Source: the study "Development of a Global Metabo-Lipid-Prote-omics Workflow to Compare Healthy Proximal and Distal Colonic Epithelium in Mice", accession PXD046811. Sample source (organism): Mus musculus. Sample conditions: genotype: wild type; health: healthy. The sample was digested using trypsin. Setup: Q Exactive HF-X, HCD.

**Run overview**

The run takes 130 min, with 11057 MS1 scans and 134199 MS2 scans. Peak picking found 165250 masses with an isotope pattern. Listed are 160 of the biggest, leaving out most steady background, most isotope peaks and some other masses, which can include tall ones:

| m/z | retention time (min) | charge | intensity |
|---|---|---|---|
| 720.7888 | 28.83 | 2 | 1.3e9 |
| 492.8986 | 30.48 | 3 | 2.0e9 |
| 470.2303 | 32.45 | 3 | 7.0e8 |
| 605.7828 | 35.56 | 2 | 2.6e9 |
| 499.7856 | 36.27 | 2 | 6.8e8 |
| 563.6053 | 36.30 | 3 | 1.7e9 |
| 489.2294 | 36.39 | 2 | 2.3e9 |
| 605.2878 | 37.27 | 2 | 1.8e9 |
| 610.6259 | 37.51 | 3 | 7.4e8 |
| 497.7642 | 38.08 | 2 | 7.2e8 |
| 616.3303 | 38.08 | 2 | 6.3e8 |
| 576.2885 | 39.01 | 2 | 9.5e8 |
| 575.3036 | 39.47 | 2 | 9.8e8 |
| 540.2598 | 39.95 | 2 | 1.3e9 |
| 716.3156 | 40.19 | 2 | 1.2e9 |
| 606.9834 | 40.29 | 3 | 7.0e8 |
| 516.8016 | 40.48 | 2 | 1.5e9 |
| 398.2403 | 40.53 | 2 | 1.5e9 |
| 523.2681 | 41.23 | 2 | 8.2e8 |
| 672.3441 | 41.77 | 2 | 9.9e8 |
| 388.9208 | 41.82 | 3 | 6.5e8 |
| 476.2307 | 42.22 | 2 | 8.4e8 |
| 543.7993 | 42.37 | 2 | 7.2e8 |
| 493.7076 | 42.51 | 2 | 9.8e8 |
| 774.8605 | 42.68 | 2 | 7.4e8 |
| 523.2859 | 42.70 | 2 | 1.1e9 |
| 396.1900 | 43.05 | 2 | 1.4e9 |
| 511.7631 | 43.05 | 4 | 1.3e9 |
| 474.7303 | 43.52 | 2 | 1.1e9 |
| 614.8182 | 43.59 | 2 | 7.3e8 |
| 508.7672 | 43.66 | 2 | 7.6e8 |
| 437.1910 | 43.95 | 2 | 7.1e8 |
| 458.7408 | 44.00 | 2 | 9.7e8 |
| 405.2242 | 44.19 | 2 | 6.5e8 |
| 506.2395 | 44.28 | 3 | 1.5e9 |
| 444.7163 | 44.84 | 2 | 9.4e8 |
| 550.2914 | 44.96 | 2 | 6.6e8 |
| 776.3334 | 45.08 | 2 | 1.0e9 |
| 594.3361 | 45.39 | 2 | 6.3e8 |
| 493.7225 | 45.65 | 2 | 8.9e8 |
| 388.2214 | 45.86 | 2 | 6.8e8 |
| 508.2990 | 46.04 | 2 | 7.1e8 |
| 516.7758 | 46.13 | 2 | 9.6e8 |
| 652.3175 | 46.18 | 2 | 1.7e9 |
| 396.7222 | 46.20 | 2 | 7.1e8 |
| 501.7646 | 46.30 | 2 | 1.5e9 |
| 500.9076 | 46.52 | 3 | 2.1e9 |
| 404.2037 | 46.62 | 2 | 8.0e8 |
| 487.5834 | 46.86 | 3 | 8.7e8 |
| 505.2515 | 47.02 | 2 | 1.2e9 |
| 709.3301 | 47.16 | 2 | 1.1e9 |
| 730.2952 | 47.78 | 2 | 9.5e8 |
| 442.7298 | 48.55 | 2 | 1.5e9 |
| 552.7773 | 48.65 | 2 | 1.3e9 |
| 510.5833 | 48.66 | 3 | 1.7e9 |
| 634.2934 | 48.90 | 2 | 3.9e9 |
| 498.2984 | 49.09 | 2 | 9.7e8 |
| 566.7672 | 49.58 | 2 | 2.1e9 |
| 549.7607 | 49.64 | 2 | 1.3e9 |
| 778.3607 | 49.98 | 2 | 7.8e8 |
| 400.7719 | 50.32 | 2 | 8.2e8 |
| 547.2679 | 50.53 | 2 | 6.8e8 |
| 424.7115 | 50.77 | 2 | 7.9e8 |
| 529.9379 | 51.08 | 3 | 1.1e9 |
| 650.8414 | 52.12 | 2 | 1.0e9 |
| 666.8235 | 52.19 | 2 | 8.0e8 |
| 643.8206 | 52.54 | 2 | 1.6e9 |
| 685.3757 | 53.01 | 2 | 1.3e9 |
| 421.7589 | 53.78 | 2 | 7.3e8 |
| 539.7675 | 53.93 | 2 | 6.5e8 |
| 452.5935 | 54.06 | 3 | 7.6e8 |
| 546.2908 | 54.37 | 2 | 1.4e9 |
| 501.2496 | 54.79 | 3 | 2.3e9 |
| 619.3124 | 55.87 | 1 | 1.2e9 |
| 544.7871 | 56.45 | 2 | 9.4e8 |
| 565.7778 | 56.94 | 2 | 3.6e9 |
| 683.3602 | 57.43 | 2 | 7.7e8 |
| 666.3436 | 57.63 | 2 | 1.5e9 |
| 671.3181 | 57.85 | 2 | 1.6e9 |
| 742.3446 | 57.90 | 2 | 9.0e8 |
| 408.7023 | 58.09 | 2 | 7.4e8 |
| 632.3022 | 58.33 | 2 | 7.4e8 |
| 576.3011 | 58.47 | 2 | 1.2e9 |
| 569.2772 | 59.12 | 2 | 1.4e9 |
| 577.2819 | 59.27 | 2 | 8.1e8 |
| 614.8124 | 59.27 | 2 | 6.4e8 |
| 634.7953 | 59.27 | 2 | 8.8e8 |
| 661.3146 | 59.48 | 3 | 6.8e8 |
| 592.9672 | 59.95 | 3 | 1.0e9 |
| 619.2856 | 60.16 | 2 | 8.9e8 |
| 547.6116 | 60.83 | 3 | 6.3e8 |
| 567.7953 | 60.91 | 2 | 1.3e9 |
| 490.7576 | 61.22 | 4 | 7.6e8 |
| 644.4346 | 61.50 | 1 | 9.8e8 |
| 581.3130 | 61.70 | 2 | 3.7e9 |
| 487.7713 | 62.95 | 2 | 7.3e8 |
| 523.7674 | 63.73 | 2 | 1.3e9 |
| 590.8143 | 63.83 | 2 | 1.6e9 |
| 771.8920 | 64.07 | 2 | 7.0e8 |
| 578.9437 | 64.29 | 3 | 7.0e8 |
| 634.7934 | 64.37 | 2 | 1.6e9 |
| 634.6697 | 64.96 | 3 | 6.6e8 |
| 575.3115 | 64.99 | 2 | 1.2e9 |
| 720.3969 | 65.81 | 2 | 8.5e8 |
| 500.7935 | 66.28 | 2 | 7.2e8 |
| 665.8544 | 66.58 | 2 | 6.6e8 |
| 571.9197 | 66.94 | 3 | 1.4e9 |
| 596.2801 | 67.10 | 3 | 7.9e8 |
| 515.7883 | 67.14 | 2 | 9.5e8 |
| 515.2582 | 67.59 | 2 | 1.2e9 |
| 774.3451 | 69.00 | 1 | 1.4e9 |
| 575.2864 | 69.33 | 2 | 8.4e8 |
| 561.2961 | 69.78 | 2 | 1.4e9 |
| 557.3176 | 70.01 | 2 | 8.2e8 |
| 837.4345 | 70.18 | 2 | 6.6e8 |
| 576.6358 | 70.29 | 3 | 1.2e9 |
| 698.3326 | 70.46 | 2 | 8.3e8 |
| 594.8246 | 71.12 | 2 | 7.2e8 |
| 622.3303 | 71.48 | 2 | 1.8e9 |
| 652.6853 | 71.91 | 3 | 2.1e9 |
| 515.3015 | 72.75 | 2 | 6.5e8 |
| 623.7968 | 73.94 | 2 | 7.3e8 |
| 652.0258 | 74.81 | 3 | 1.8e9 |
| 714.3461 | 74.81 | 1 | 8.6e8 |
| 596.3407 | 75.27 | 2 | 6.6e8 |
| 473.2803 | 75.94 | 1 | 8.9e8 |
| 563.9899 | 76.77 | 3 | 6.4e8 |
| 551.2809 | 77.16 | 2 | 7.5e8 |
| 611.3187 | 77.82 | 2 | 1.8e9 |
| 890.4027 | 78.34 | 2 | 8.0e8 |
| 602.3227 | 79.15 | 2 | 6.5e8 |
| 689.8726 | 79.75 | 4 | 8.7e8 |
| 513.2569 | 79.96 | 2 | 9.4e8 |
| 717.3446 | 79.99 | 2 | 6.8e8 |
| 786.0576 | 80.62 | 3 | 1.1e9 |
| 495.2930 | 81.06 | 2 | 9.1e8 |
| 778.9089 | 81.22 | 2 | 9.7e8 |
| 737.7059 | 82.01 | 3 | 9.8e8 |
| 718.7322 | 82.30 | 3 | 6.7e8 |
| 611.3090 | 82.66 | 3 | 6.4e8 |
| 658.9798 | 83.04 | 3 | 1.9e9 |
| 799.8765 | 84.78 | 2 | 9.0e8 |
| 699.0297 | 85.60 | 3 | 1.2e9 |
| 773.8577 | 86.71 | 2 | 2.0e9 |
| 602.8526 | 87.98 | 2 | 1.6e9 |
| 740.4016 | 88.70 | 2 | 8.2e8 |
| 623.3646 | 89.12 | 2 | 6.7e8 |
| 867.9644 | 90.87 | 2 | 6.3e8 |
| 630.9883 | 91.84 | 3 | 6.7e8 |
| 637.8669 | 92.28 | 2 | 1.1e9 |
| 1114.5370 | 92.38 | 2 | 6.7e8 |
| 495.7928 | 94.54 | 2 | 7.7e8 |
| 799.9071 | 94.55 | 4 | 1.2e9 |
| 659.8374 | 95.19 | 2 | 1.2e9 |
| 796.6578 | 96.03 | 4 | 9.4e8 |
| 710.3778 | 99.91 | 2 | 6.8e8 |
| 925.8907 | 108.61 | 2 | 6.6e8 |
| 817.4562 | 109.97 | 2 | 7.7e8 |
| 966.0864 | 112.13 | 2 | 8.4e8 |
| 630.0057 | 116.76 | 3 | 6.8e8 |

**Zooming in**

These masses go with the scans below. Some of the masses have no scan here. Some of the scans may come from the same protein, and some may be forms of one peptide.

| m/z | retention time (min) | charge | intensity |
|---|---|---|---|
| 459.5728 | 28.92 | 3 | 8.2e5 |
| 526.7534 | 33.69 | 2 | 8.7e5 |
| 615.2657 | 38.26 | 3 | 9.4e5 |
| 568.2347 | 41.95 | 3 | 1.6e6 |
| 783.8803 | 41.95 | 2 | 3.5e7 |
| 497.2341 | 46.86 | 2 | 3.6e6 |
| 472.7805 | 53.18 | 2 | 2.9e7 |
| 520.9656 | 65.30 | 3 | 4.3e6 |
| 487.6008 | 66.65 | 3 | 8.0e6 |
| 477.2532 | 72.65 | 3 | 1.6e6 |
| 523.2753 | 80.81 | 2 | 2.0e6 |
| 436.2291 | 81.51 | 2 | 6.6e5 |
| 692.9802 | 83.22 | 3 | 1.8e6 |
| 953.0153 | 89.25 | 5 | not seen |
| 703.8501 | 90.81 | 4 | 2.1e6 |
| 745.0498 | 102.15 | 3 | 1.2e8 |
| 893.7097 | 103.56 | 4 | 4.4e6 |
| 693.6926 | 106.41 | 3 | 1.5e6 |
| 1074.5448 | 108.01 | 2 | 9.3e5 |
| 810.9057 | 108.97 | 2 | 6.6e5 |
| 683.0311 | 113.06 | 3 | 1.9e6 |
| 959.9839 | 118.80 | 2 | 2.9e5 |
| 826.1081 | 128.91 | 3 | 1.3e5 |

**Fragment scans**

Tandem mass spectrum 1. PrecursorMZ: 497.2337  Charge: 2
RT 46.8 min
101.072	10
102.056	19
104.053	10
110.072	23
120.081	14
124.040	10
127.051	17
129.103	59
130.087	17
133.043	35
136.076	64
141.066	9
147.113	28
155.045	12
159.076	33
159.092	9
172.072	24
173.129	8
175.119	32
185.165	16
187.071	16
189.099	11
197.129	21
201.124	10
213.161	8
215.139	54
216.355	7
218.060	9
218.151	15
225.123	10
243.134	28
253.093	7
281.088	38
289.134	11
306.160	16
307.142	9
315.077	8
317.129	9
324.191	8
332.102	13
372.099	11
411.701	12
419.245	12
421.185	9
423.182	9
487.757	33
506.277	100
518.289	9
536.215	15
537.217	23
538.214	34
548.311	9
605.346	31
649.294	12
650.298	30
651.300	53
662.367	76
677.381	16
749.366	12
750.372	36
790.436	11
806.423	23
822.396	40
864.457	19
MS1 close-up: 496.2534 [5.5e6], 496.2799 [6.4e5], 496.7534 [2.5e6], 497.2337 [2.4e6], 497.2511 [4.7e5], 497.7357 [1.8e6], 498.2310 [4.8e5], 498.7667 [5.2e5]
Rank 1: GNC(cam)GVSIMR
Posterior probability: 99%
Alternatives: -
Source protein: Uracil phosphoribosyltransferase homolog (Uprt, B1AVZ0)
Peak assignments: 506.277 = y4, 662.367 = y6, 822.396 = y7, 133.043 = Imm-C(cam), 175.119 = y1, 605.346 = y5, 172.072 = b2, 306.160 = y2, 332.102 = b3, 419.245 = y3, 411.701 = y7^2, 155.045 = b2-NH3, 289.134 = y2-NH3, 372.099 = b4-NH3, 104.053 = Imm-M, 317.129 = internal-C(cam)GV, 315.077 = b3-NH3

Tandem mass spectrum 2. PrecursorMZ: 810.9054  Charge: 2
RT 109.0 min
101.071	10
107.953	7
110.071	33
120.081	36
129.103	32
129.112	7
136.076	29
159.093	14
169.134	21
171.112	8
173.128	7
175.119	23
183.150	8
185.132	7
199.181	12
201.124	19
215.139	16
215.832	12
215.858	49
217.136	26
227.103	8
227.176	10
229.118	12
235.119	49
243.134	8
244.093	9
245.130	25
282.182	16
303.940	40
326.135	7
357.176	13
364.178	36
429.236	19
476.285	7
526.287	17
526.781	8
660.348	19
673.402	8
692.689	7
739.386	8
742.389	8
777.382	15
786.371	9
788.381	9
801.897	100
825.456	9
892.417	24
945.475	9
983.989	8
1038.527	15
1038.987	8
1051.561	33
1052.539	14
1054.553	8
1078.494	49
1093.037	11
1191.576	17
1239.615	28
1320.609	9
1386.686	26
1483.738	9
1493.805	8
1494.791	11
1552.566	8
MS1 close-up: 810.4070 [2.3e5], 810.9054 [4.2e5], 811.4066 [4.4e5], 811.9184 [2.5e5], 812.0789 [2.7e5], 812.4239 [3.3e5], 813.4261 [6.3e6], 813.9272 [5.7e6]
Rank 1: HPFFFGLDWEGLR
Posterior probability: 90%
Alternatives: -
Source protein: Myotonin-protein kinase (Dmpk, P54265)
Peak assignments: 801.897 = precursor-H2O^2, 235.119 = b2, 120.081 = Imm-F, 364.178 = b3-H2O, 110.071 = Imm-H, 1239.615 = y10, 1386.686 = y11, 175.119 = y1, 660.348 = y5, 159.093 = Imm-W, 1483.738 = y12, 945.475 = y8, 129.112 = Imm-R

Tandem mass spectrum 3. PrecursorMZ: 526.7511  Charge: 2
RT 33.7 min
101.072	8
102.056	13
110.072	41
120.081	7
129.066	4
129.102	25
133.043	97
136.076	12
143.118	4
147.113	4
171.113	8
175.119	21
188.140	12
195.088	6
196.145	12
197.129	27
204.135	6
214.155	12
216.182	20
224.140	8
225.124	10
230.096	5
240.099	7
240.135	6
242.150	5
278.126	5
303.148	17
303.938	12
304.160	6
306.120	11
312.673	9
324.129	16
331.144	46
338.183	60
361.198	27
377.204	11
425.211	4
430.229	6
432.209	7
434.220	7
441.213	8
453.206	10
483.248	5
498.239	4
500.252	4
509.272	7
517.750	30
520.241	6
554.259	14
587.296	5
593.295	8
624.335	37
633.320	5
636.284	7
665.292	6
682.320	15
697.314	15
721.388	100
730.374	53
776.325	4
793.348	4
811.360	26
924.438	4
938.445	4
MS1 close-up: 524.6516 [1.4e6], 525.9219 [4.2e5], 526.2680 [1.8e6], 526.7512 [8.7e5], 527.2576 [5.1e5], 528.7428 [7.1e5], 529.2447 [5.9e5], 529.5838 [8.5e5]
Rank 1: QLEQTDYR
Posterior probability: 90%
Alternatives: -
Source protein: Myeloid differentiation primary response protein MyD88 (Myd88, P22366)
Peak assignments: 338.183 = y2, 517.750 = precursor-H2O^2, 811.360 = y6, 175.119 = y1, 682.320 = y5, 697.314 = b6-H2O, 554.259 = y4, 102.056 = Imm-E, 214.155 = a2, 136.076 = Imm-Y, 453.206 = y3, 225.124 = b2-NH3, 224.140 = b2-H2O, 101.072 = a1, 665.292 = y5-NH3, 242.150 = b2, 924.438 = y7, 793.348 = y6-H2O

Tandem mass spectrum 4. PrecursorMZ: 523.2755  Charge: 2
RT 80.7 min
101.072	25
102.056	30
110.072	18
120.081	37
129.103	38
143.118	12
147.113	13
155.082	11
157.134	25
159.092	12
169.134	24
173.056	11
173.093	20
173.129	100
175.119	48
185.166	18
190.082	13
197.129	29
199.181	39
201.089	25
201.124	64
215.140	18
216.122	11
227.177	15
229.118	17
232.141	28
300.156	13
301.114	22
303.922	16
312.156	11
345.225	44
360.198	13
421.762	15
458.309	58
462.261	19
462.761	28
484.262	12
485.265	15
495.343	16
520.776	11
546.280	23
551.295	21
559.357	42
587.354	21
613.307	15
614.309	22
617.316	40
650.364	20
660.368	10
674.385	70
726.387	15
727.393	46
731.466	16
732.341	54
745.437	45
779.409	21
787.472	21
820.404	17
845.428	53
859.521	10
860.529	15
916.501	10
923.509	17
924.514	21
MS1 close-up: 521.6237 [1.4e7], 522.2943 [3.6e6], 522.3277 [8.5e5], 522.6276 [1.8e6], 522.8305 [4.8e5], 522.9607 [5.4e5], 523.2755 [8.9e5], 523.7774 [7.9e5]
Rank 1: SLLDAWQGR
Posterior probability: 99%
Alternatives: -
Source protein: Myeloid differentiation primary response protein MyD88 (Myd88, P22366)
Peak assignments: 173.129 = a2, 201.124 = b2, 732.341 = y6, 845.428 = y7, 175.119 = y1, 617.316 = y5, 232.141 = y2, 101.072 = Imm-Q, 546.280 = y4, 360.198 = y3, 300.156 = internal-LDA, 159.092 = Imm-W

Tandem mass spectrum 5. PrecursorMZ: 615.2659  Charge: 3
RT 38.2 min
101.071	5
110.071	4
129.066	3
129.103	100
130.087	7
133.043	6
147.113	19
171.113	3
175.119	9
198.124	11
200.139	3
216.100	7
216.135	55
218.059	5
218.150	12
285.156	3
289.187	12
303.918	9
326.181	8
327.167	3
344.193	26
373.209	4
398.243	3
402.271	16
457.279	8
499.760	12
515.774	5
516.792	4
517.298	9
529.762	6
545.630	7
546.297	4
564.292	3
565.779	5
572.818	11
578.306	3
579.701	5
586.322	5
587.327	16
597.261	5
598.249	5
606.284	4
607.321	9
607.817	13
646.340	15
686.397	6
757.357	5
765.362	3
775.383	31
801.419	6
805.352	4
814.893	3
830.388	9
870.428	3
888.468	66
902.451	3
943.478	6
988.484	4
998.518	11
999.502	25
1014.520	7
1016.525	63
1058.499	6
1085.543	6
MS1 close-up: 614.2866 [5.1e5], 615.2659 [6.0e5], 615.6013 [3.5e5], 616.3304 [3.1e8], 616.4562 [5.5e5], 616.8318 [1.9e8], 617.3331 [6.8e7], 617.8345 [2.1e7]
Rank 1: C(cam)GQSEHSPC(cam)DVGNLQR
Posterior probability: 90%
Alternatives: -
Source protein: Adhesion G protein-coupled receptor G3 (Adgrg3, Q8R0T6)
Peak assignments: 587.327 = y5, 175.119 = y1, 1058.499 = y9, 133.043 = a1, 529.762 = y9^2, 686.397 = y6, 801.419 = y7, 101.071 = Imm-Q, 218.059 = b2, 579.701 = b10^2, 110.071 = Imm-H, 805.352 = y14-NH3^2

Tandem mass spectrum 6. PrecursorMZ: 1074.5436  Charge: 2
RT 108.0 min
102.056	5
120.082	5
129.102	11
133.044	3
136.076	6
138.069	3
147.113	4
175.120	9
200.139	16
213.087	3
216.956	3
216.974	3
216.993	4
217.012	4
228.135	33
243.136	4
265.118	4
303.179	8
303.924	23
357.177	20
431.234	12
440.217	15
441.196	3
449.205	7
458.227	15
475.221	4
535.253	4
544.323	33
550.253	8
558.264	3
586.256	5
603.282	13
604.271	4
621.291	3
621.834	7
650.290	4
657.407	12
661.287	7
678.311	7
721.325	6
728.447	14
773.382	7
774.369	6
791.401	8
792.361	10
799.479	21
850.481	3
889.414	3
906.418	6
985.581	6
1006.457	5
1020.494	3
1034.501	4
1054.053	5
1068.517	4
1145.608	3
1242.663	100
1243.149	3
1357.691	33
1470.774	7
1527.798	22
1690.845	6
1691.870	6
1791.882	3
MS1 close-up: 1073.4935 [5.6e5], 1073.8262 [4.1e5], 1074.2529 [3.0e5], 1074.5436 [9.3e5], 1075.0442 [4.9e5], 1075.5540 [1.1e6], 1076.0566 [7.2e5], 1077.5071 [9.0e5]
Rank 1: NLETYGLDPC(cam)SVAAILQQR
Posterior probability: 99%
Alternatives: -
Source protein: Eukaryotic translation initiation factor 2D (Eif2d, Q61211)
Peak assignments: 1242.663 = y11, 228.135 = b2, 1357.691 = y12, 544.323 = y4, 1527.798 = y14, 799.479 = y7, 357.177 = b3, 200.139 = a2, 440.217 = b4-H2O, 458.227 = b4, 728.447 = y6, 603.282 = b5-H2O, 657.407 = y5, 431.234 = y3, 175.120 = y1, 303.179 = y2, 791.401 = b7, 621.834 = y11^2, 661.287 = b6-NH3, 449.205 = internal-YGLD, 678.311 = b6, 773.382 = b7-H2O, 1470.774 = y13, 774.369 = b7-NH3, 985.581 = y9, 906.418 = b8, 1690.845 = y15, 136.076 = Imm-Y, 102.056 = Imm-E, 604.271 = b5-NH3, 265.118 = internal-TY, 243.136 = internal-LE, 621.291 = b5, 1791.882 = y16, 1145.608 = y10, 213.087 = internal-DP, 133.044 = Imm-C(cam), 441.196 = b4-NH3

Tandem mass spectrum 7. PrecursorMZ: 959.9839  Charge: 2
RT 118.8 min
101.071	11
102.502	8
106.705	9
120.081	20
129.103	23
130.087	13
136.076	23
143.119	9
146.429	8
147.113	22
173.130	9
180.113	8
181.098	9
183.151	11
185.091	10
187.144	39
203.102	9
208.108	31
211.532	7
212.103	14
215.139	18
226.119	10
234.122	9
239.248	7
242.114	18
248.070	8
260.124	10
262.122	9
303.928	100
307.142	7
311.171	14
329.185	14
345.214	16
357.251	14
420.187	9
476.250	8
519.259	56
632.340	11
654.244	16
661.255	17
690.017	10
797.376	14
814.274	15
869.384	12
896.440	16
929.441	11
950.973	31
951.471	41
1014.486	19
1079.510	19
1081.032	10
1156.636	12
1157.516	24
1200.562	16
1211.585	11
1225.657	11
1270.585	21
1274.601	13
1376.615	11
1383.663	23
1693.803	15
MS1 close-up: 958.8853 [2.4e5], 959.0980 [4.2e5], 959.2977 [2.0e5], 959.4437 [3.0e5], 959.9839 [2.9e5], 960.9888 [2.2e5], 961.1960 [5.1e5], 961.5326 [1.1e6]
Rank 1: QPPNVILTC(cam)VFWDMAK
Posterior probability: 90%
Alternatives: -
Source protein: Adhesion G protein-coupled receptor G3 (Adgrg3, Q8R0T6)
Peak assignments: 519.259 = b5-NH3, 951.471 = precursor-NH3^2, 950.973 = precursor-H2O^2, 208.108 = b2-H2O, 1157.516 = y9, 129.103 = y1-H2O, 1383.663 = y11, 147.113 = y1, 1270.585 = y10, 120.081 = Imm-F, 896.440 = y7, 797.376 = y6, 311.171 = internal-PNV, 130.087 = y1-NH3, 632.340 = b6-NH3, 101.071 = a1, 226.119 = b2, 420.187 = b4-NH3

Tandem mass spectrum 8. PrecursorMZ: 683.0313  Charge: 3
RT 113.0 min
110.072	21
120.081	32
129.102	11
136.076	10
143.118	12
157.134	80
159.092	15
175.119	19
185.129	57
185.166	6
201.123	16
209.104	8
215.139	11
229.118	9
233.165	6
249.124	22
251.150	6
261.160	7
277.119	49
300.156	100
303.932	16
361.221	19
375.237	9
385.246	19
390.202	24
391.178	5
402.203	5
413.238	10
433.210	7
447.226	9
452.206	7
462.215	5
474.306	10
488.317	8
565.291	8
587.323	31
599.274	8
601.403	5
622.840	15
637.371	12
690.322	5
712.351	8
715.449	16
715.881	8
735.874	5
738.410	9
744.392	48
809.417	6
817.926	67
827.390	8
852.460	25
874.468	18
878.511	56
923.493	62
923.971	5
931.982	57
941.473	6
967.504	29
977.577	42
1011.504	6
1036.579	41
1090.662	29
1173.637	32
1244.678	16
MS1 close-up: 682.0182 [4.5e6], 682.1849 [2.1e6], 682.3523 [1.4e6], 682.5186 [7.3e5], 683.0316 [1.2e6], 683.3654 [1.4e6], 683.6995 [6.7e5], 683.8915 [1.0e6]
Rank 1: LADLFGWAHLANTYISVR
Posterior probability: 99%
Alternatives: -
Source protein: Gamma-adducin (Add3, Q9QYB5)
Peak assignments: 300.156 = b3, 157.134 = a2, 817.926 = y14^2, 923.493 = y8, 931.982 = y16^2, 185.129 = b2, 744.392 = y13^2, 1036.579 = y9, 120.081 = Imm-F, 1173.637 = y10, 587.323 = y10^2, 967.504 = y17^2, 852.460 = y7, 110.072 = Imm-H, 175.119 = y1, 385.246 = a4, 361.221 = y3, 874.468 = y15^2, 201.123 = internal-IS, 1244.678 = y11, 622.840 = y11^2, 159.092 = Imm-W, 637.371 = y5, 474.306 = y4, 413.238 = b4, 136.076 = Imm-Y, 229.118 = internal-DL, 447.226 = internal-ADLF, 738.410 = y6, 715.881 = y12^2, 209.104 = internal-AH, 452.206 = internal-GWAH, 261.160 = internal-LF, 433.210 = internal-DLFG, 1011.504 = b9, 809.417 = y14-NH3^2, 233.165 = internal-LF-CO, 251.150 = internal-HL, 391.178 = internal-FGW, 735.874 = y13-NH3^2, 462.215 = internal-FGWA
Apparently also in the isolation window: FEIVYNLLSLR/2 at m/z 683.89, with 277.119 = b2, 375.237 = y3, 390.202 = b3, 488.317 = y4, 601.403 = y5, 715.449 = y6, 878.511 = y7, 977.577 = y8, 1090.662 = y9

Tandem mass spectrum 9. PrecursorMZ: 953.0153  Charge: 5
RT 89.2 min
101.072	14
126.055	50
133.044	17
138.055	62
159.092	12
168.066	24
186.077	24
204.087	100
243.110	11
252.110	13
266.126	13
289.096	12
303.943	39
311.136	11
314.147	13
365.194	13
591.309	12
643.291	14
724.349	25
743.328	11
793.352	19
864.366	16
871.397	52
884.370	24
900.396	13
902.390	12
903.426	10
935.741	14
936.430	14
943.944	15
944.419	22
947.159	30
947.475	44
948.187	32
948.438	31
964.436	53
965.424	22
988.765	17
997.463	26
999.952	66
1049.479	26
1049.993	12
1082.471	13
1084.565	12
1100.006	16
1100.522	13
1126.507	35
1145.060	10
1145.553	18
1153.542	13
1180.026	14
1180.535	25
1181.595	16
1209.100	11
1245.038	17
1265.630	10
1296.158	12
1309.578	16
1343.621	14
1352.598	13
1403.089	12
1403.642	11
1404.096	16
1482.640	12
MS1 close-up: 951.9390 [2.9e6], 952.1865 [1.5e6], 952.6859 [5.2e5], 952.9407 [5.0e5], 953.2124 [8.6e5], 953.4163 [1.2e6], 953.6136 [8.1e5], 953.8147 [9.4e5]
Rank 1: NHIMDLC(cam)IEC(cam)QANQASATSEEC(cam)TVAWGVC(cam)NHAFHFHC(cam)ISR
Posterior probability: 90%
Alternatives: -
Source protein: E3 ubiquitin-protein ligase RBX1 (Rbx1, P62878)
Peak assignments: 999.952 = y16^2, 964.436 = y15^2, 871.397 = y14^2, 1126.507 = b9, 1049.479 = y17^2, 997.463 = b8, 1180.535 = y19^2 iso1, 724.349 = b6, 884.370 = b7, 793.352 = y12^2, 133.044 = Imm-C(cam), 864.366 = b14^2, 1100.006 = y18^2, 1180.026 = y19^2, 935.741 = y23^3, 101.072 = Imm-Q, 643.291 = y15^3, 252.110 = b2, 365.194 = b3, 314.147 = internal-QAN, 1352.598 = y22^2, 1403.089 = y23^2, 159.092 = Imm-W, 743.328 = b12^2

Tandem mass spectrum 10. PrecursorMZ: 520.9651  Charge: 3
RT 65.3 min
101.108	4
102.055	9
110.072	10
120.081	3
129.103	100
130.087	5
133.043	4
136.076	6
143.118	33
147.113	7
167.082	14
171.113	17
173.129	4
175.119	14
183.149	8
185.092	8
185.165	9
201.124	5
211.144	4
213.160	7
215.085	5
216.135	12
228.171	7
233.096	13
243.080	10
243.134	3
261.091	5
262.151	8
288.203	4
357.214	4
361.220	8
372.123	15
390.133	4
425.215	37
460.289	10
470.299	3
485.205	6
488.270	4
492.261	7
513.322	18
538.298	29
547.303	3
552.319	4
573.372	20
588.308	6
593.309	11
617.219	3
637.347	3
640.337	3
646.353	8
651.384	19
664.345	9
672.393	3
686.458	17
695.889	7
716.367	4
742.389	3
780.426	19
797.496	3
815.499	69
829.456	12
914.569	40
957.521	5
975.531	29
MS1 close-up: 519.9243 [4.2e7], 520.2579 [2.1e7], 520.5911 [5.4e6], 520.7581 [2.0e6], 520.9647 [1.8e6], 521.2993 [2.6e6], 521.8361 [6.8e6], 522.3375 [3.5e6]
Rank 1: GLVTSKPTLATMSVR
Posterior probability: 99%
Alternatives: -
Source protein: Nischarin (Nisch, Q80TM9)
Peak assignments: 143.118 = a2, 975.531 = y9, 171.113 = b2, 175.119 = y1, 593.309 = y5, 664.345 = y6, 361.220 = y3, 646.353 = y12^2, 492.261 = y4, 695.889 = y13^2, 957.521 = y9-H2O, 488.270 = y9^2, 101.108 = Imm-K, 552.319 = y10^2, 637.347 = y12-H2O^2
Apparently also in the isolation window: KVEILTALR/2 at m/z 521.84, with 228.171 = b2, 288.203 = y2, 357.214 = b3, 460.289 = y4, 470.299 = b4, 573.372 = y5, 686.458 = y6, 815.499 = y7, 914.569 = y8

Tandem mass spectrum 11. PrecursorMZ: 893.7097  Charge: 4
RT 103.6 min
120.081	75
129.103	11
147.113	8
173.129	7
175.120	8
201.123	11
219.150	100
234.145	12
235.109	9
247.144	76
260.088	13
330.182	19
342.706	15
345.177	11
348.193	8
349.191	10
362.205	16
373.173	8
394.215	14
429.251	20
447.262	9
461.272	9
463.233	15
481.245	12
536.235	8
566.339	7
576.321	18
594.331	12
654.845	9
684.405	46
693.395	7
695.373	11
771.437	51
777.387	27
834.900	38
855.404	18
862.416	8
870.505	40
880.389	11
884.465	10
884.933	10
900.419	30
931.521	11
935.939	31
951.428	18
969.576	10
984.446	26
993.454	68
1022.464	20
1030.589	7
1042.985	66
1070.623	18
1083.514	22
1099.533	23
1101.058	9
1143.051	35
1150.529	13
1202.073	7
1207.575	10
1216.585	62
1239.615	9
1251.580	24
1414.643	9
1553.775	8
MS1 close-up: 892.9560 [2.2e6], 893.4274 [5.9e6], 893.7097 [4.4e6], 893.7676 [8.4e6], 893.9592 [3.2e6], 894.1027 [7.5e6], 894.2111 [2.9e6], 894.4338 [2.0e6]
Rank 1: QQTPDKPSPNMFYIDPEKGDIVTVVSPALLDR at M+1
Posterior probability: 30%
Alternatives: QQTPDKPSPN(deam)MFYIDPEKGDIVTVVSPALLDR (prob. 20%)
A deamidated peptide is hard to tell from a heavier isotope of the unmodified one.
Source protein: Cadherin-13 (Cdh13, Q9WTR5), if the peptide is right
Peak assignments (first sequence): 120.081 = Imm-F, 771.437 = y7, 684.405 = y6, 870.505 = y8, 777.387 = b7-H2O, 330.182 = a3, 1070.623 = y10, 342.706 = y6^2, 481.245 = b9-H2O^2, 969.576 = y9, 175.120 = y1

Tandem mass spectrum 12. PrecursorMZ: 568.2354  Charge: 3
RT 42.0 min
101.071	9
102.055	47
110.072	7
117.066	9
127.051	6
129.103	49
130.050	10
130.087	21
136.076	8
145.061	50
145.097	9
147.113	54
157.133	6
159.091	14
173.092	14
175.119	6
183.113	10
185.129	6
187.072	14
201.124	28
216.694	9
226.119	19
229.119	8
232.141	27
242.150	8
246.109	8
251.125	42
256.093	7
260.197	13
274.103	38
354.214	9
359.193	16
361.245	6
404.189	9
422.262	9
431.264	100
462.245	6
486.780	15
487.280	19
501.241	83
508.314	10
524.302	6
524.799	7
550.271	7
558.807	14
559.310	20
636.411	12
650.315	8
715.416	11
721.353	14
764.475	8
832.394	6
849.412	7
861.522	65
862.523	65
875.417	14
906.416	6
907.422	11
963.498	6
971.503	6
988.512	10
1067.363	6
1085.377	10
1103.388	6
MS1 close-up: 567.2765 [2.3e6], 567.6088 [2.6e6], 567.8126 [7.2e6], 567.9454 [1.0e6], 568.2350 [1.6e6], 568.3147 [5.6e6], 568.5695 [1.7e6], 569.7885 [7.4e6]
Rank 1: GDWDSHGC(cam)STVPGDGR
Posterior probability: 90%
Alternatives: -
Source protein: Adhesion G protein-coupled receptor G3 (Adgrg3, Q8R0T6)
Peak assignments: 501.241 = y5, 145.061 = a2, 251.125 = y5^2, 232.141 = y2, 159.091 = Imm-W, 1085.377 = b10-H2O, 404.189 = y4, 110.072 = Imm-H, 175.119 = y1, 1103.388 = b10
Apparently also in the isolation window: SGEPQKFTLK/2 at m/z 567.81, with 147.113 = y1, 260.197 = y2, 274.103 = b3, 361.245 = y3, 508.314 = y4, 636.411 = y5, 861.522 = y7, 988.512 = b9

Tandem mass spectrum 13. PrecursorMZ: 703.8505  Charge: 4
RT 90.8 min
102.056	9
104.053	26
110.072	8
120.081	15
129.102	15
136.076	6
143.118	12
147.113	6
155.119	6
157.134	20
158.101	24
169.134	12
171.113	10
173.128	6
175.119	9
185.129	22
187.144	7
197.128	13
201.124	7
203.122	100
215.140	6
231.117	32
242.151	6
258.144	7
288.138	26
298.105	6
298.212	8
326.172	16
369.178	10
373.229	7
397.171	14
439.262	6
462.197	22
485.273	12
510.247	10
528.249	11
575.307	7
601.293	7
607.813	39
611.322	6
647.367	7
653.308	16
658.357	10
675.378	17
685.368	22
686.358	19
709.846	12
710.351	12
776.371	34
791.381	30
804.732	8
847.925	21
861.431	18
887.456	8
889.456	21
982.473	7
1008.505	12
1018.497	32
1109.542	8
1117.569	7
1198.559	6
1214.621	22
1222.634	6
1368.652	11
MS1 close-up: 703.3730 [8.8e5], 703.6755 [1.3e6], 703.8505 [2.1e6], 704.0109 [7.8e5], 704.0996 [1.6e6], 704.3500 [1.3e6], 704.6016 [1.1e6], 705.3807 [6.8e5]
Rank 1: MVGLSVGQMHATGLSEPVEITFSHER
Posterior probability: 90%
Alternatives: -
Source protein: Adhesion G protein-coupled receptor G3 (Adgrg3, Q8R0T6)
Peak assignments: 203.122 = a2, 607.813 = y10^2, 776.371 = y6, 231.117 = b2, 1018.497 = y8, 791.381 = b16-NH3^2, 288.138 = b3, 104.053 = Imm-M, 1214.621 = y10, 889.456 = y7, 861.431 = y24^3, 326.172 = internal-EPV, 120.081 = Imm-F, 197.128 = internal-PV, 143.118 = internal-GL-CO, 169.134 = internal-PV-CO, 528.249 = y4, 510.247 = y4-H2O, 171.113 = internal-GL, 102.056 = Imm-E, 175.119 = y1, 110.072 = Imm-H, 804.732 = y22^3, 187.144 = internal-IT-CO, 258.144 = internal-GLS, 201.124 = internal-LS, 1117.569 = y9, 215.140 = internal-IT, 173.128 = internal-LS-CO

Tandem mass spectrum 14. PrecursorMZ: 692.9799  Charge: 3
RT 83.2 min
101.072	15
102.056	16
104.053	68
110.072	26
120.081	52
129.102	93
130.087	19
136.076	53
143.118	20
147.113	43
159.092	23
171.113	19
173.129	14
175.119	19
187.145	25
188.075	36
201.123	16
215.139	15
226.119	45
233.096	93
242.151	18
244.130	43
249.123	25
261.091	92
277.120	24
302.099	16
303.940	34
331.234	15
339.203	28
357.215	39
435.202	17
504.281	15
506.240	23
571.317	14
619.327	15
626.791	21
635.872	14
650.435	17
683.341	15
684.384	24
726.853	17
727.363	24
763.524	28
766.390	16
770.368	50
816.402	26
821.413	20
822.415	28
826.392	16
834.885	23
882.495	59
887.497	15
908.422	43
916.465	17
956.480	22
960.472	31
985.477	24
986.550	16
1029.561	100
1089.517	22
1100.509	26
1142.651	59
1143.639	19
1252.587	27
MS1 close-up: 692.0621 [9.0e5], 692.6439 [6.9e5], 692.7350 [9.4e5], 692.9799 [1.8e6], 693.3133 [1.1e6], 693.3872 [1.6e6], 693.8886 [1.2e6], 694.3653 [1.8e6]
Rank 1: MEFESSLYEGHFLAC(cam)QK at M+1
Posterior probability: 99%
Alternatives: -
Source protein: Interleukin-18 (Il18, P70380)
Peak assignments: 129.102 = y1-H2O, 233.096 = a2, 261.091 = b2, 104.053 = Imm-M, 136.076 = Imm-Y, 120.081 = Imm-F, 770.368 = y13^2, 908.422 = y15^2, 147.113 = y1, 960.472 = y8, 1252.587 = y10, 110.072 = Imm-H, 834.885 = y14^2, 506.240 = y4, 1089.517 = y9, 626.791 = y10^2, 130.087 = y1-NH3, 726.853 = y12^2, 435.202 = y3, 766.390 = y6, 102.056 = Imm-E, 619.327 = y5, 683.341 = y11^2, 101.072 = Imm-Q

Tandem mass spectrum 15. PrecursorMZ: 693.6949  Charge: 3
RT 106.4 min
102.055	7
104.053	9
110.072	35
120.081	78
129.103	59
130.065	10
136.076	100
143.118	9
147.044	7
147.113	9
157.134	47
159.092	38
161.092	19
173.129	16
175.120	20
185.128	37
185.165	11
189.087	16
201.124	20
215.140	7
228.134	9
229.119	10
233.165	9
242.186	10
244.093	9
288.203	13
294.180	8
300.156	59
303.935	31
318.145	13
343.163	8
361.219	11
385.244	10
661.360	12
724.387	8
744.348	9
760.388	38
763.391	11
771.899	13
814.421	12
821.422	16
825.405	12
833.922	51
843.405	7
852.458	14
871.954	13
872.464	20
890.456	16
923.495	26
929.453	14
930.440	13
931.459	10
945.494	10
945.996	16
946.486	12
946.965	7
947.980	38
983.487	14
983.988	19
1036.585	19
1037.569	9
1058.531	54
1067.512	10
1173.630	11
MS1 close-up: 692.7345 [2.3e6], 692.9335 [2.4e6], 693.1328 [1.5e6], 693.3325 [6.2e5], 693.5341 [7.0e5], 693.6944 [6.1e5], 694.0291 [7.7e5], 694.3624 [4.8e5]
Against scan 8, this peptide measures about 31.99 Da heavier. The peaks in common include scan 8's b2, b3, y1, y3, y7, y8, y9 and y10. Moved by the same mass, divided by the ion's charge: that scan's y13^2 to 760.388, y14^2 to 833.922, y15^2 to 890.456, y16^2 to 947.980, y17^2 to 983.487.
Rank 1: LADLFGW(diox)AHLANTYISVR
Posterior probability: 85%
Alternatives: -
Source protein: Gamma-adducin (Add3, Q9QYB5)
Peak assignments: 136.076 = Imm-Y, 120.081 = Imm-F, 300.156 = b3, 833.922 = y14^2, 157.134 = a2, 760.388 = y13^2, 947.980 = y16^2, 159.092 = Imm-W, 185.128 = b2, 110.072 = Imm-H, 923.495 = y8, 201.124 = internal-IS, 175.120 = y1, 983.988 = y17^2 iso1, 1036.585 = y9, 890.456 = y15^2, 173.129 = internal-IS-CO, 983.487 = y17^2, 852.458 = y7, 825.405 = y14-NH3^2, 1173.630 = y10, 361.219 = y3, 229.119 = internal-DL

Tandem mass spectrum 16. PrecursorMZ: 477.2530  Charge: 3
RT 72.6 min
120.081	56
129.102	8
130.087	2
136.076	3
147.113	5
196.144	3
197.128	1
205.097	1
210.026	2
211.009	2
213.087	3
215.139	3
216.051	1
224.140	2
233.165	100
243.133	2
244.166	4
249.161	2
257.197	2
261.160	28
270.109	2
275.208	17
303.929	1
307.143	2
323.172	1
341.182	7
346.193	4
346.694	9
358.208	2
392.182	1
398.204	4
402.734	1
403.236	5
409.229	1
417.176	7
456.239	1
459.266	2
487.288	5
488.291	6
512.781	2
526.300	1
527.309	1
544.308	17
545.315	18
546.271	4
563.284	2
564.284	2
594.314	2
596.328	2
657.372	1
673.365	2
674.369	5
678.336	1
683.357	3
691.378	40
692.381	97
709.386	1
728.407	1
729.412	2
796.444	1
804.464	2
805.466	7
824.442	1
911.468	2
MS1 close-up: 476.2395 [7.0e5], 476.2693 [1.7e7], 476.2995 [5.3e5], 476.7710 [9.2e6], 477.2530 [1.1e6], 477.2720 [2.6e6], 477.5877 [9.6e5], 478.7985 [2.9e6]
Rank 1: IEYLDLSHNGLR
Posterior probability: 90%
Alternatives: -
Source protein: Nischarin (Nisch, Q80TM9)
Peak assignments: 215.139 = a2, 136.076 = Imm-Y, 683.357 = y6, 911.468 = y8, 594.314 = y10^2, 243.133 = b2, 512.781 = y9^2, 459.266 = y4, 596.328 = y5, 796.444 = y7, 456.239 = y8^2

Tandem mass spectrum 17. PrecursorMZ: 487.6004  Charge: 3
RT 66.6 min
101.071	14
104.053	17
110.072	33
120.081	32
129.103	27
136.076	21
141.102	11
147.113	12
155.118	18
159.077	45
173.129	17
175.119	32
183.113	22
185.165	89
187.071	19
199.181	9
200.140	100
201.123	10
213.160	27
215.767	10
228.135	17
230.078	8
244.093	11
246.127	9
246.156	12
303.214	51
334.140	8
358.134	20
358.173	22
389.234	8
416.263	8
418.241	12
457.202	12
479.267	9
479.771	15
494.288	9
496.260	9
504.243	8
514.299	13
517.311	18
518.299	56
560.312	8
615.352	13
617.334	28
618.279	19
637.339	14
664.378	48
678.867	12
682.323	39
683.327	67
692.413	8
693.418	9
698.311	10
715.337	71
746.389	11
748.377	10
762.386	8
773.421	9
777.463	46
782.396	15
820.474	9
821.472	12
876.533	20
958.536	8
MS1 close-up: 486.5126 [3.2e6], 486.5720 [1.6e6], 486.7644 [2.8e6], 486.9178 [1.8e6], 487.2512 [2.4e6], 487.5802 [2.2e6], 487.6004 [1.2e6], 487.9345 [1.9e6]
Rank 1: NINDQVLFVDKR
Posterior probability: 99%
Alternatives: -
Source protein: Interleukin-18 (Il18, P70380)
Peak assignments: 200.140 = a2, 303.214 = y2, 664.378 = y5, 777.463 = y6, 120.081 = Imm-F, 175.119 = y1, 617.334 = y10^2, 358.134 = internal-NDQ, 876.533 = y7, 517.311 = y4, 228.135 = b2, 101.071 = Imm-Q, 418.241 = y3, 457.202 = b4, 494.288 = y8-NH3^2, 560.312 = y9^2, 389.234 = y6^2
Apparently also in the isolation window: KIEFPMPNEEAR/3 at m/z 487.58, with 246.156 = y2, 504.243 = y4, 518.299 = b4, 615.352 = b5, 715.337 = y6, 746.389 = b6

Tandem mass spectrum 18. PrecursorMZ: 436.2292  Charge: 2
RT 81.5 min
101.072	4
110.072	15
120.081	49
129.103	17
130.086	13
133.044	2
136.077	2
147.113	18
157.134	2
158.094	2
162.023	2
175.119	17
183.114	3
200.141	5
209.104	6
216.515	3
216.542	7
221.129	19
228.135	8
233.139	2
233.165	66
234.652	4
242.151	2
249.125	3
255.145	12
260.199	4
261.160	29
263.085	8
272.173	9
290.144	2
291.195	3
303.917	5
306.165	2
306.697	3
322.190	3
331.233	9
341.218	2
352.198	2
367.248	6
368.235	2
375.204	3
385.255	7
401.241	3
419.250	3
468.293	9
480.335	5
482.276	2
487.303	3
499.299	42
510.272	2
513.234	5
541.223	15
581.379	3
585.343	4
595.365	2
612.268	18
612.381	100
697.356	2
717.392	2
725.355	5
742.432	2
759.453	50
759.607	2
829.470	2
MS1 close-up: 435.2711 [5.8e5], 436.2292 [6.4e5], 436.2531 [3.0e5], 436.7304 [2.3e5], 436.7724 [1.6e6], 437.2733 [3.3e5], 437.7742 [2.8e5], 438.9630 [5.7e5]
Rank 1: C(pyrocam)FLHALK
Posterior probability: 65%
Alternatives: -
Source protein: Eukaryotic translation initiation factor 2D (Eif2d, Q61211), if the peptide is right
Peak assignments: 120.081 = Imm-F, 612.268 = b5, 147.113 = y1, 129.103 = y1-H2O, 110.072 = Imm-H, 541.223 = b4, 130.086 = y1-NH3, 468.293 = y4, 331.233 = y3, 263.085 = a2, 725.355 = b6, 513.234 = a4, 234.652 = y4^2, 260.199 = y2, 291.195 = y5^2, 581.379 = y5, 322.190 = internal-LHA, 697.356 = a6

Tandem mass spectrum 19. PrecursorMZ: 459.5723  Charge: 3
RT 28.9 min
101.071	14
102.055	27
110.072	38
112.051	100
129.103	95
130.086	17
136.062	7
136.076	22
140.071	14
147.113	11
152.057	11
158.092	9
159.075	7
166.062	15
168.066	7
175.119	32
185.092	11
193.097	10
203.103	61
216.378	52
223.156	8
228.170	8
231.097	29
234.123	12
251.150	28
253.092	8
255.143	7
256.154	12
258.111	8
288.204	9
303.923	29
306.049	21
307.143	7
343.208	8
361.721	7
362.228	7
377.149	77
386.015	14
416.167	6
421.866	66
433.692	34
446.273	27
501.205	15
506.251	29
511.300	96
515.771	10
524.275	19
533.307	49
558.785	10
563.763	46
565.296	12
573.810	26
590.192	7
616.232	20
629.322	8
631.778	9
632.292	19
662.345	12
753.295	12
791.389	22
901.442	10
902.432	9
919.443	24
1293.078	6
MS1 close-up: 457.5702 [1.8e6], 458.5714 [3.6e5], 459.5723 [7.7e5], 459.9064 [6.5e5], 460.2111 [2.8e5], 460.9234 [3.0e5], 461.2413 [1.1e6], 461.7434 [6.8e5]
Rank 1: TEVKQEESGTLR
Posterior probability: 99%
Alternatives: -
Source protein: DNA ligase 1 (Lig1, P37913)
Peak assignments: 203.103 = a2, 533.307 = y5, 175.119 = y1, 231.097 = b2, 446.273 = y4, 102.055 = Imm-E, 573.810 = y10^2, 919.443 = y8, 791.389 = y7, 524.275 = y9^2, 101.071 = Imm-Q, 565.296 = y10-NH3^2, 662.345 = y6, 901.442 = y8-H2O, 902.432 = y8-NH3, 288.204 = y2, 158.092 = y1-NH3, 629.322 = y11-H2O^2

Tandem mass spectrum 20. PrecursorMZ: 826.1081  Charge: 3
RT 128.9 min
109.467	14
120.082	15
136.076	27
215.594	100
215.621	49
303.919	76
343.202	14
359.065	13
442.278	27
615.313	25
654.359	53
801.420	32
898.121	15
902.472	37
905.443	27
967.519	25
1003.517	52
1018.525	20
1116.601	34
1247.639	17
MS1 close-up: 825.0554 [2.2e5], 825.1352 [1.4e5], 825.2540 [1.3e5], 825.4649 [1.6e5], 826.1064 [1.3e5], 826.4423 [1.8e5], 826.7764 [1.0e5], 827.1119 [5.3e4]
Rank 1: ERDLEVYLQTLLTTFPDVAPR
Posterior probability: 99%
Alternatives: -
Source protein: Nischarin (Nisch, Q80TM9)
Peak assignments: 654.359 = y6, 1003.517 = y9, 902.472 = y8, 1116.601 = y10, 801.420 = y7, 905.443 = b7, 136.076 = Imm-Y, 442.278 = y4, 615.313 = b10-H2O^2, 1018.525 = b8, 1247.639 = b10, 120.082 = Imm-F, 343.202 = y3

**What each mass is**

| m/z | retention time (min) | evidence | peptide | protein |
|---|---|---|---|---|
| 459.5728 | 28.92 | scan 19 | TEVKQEESGTLR | Lig1 |
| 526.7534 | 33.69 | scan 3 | QLEQTDYR | Myd88 |
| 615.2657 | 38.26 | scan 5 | C(cam)GQSEHSPC(cam)DVGNLQR | Adgrg3 |
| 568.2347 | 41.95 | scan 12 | GDWDSHGC(cam)STVPGDGR | Adgrg3 |
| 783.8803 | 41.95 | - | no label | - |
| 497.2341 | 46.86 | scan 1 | GNC(cam)GVSIMR | Uprt |
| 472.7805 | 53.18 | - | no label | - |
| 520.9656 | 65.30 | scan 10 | GLVTSKPTLATMSVR | Nisch |
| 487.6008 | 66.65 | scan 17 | NINDQVLFVDKR | Il18 |
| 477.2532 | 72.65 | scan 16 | IEYLDLSHNGLR | Nisch |
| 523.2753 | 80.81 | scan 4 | SLLDAWQGR | Myd88 |
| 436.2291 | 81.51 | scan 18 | C(pyrocam)FLHALK (uncertain) | Eif2d, if the peptide is right |
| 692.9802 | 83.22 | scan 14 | MEFESSLYEGHFLAC(cam)QK at M+1 | Il18 |
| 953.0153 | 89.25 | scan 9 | NHIMDLC(cam)IEC(cam)QANQASATSEEC(cam)TVAWGVC(cam)NHAFHFHC(cam)ISR | Rbx1 |
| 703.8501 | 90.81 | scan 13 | MVGLSVGQMHATGLSEPVEITFSHER | Adgrg3 |
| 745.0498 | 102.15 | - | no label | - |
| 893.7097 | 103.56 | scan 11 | QQTPDKPSPNMFYIDPEKGDIVTVVSPALLDR at M+1 (only a guess) | Cdh13, if the peptide is right |
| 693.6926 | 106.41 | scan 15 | LADLFGW(diox)AHLANTYISVR | Add3 |
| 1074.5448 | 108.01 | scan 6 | NLETYGLDPC(cam)SVAAILQQR | Eif2d |
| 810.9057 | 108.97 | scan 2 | HPFFFGLDWEGLR | Dmpk |
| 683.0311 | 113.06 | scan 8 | LADLFGWAHLANTYISVR | Add3 |
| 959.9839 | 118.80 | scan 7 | QPPNVILTC(cam)VFWDMAK | Adgrg3 |
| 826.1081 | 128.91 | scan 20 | ERDLEVYLQTLLTTFPDVAPR | Nisch |

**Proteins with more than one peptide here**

- Scans 3 and 4: 2 peptides of Myeloid differentiation primary response protein MyD88 (Myd88, P22366). These scans cover residues 73-81 and 181-188 of its 296 residues.
- Scans 5, 7, 12 and 13: 4 peptides of Adhesion G protein-coupled receptor G3 (Adgrg3, Q8R0T6). These scans cover residues 53-68 and 179-236 of its 542 residues.
- Scans 10, 16 and 20: 3 peptides of Nischarin (Nisch, Q80TM9). These scans cover residues 90-110, 235-249 and 314-325 of its 1593 residues.
- Scans 14 and 17: 2 peptides of Interleukin-18 (Il18, P70380). These scans cover residues 49-60 and 146-162 of its 192 residues.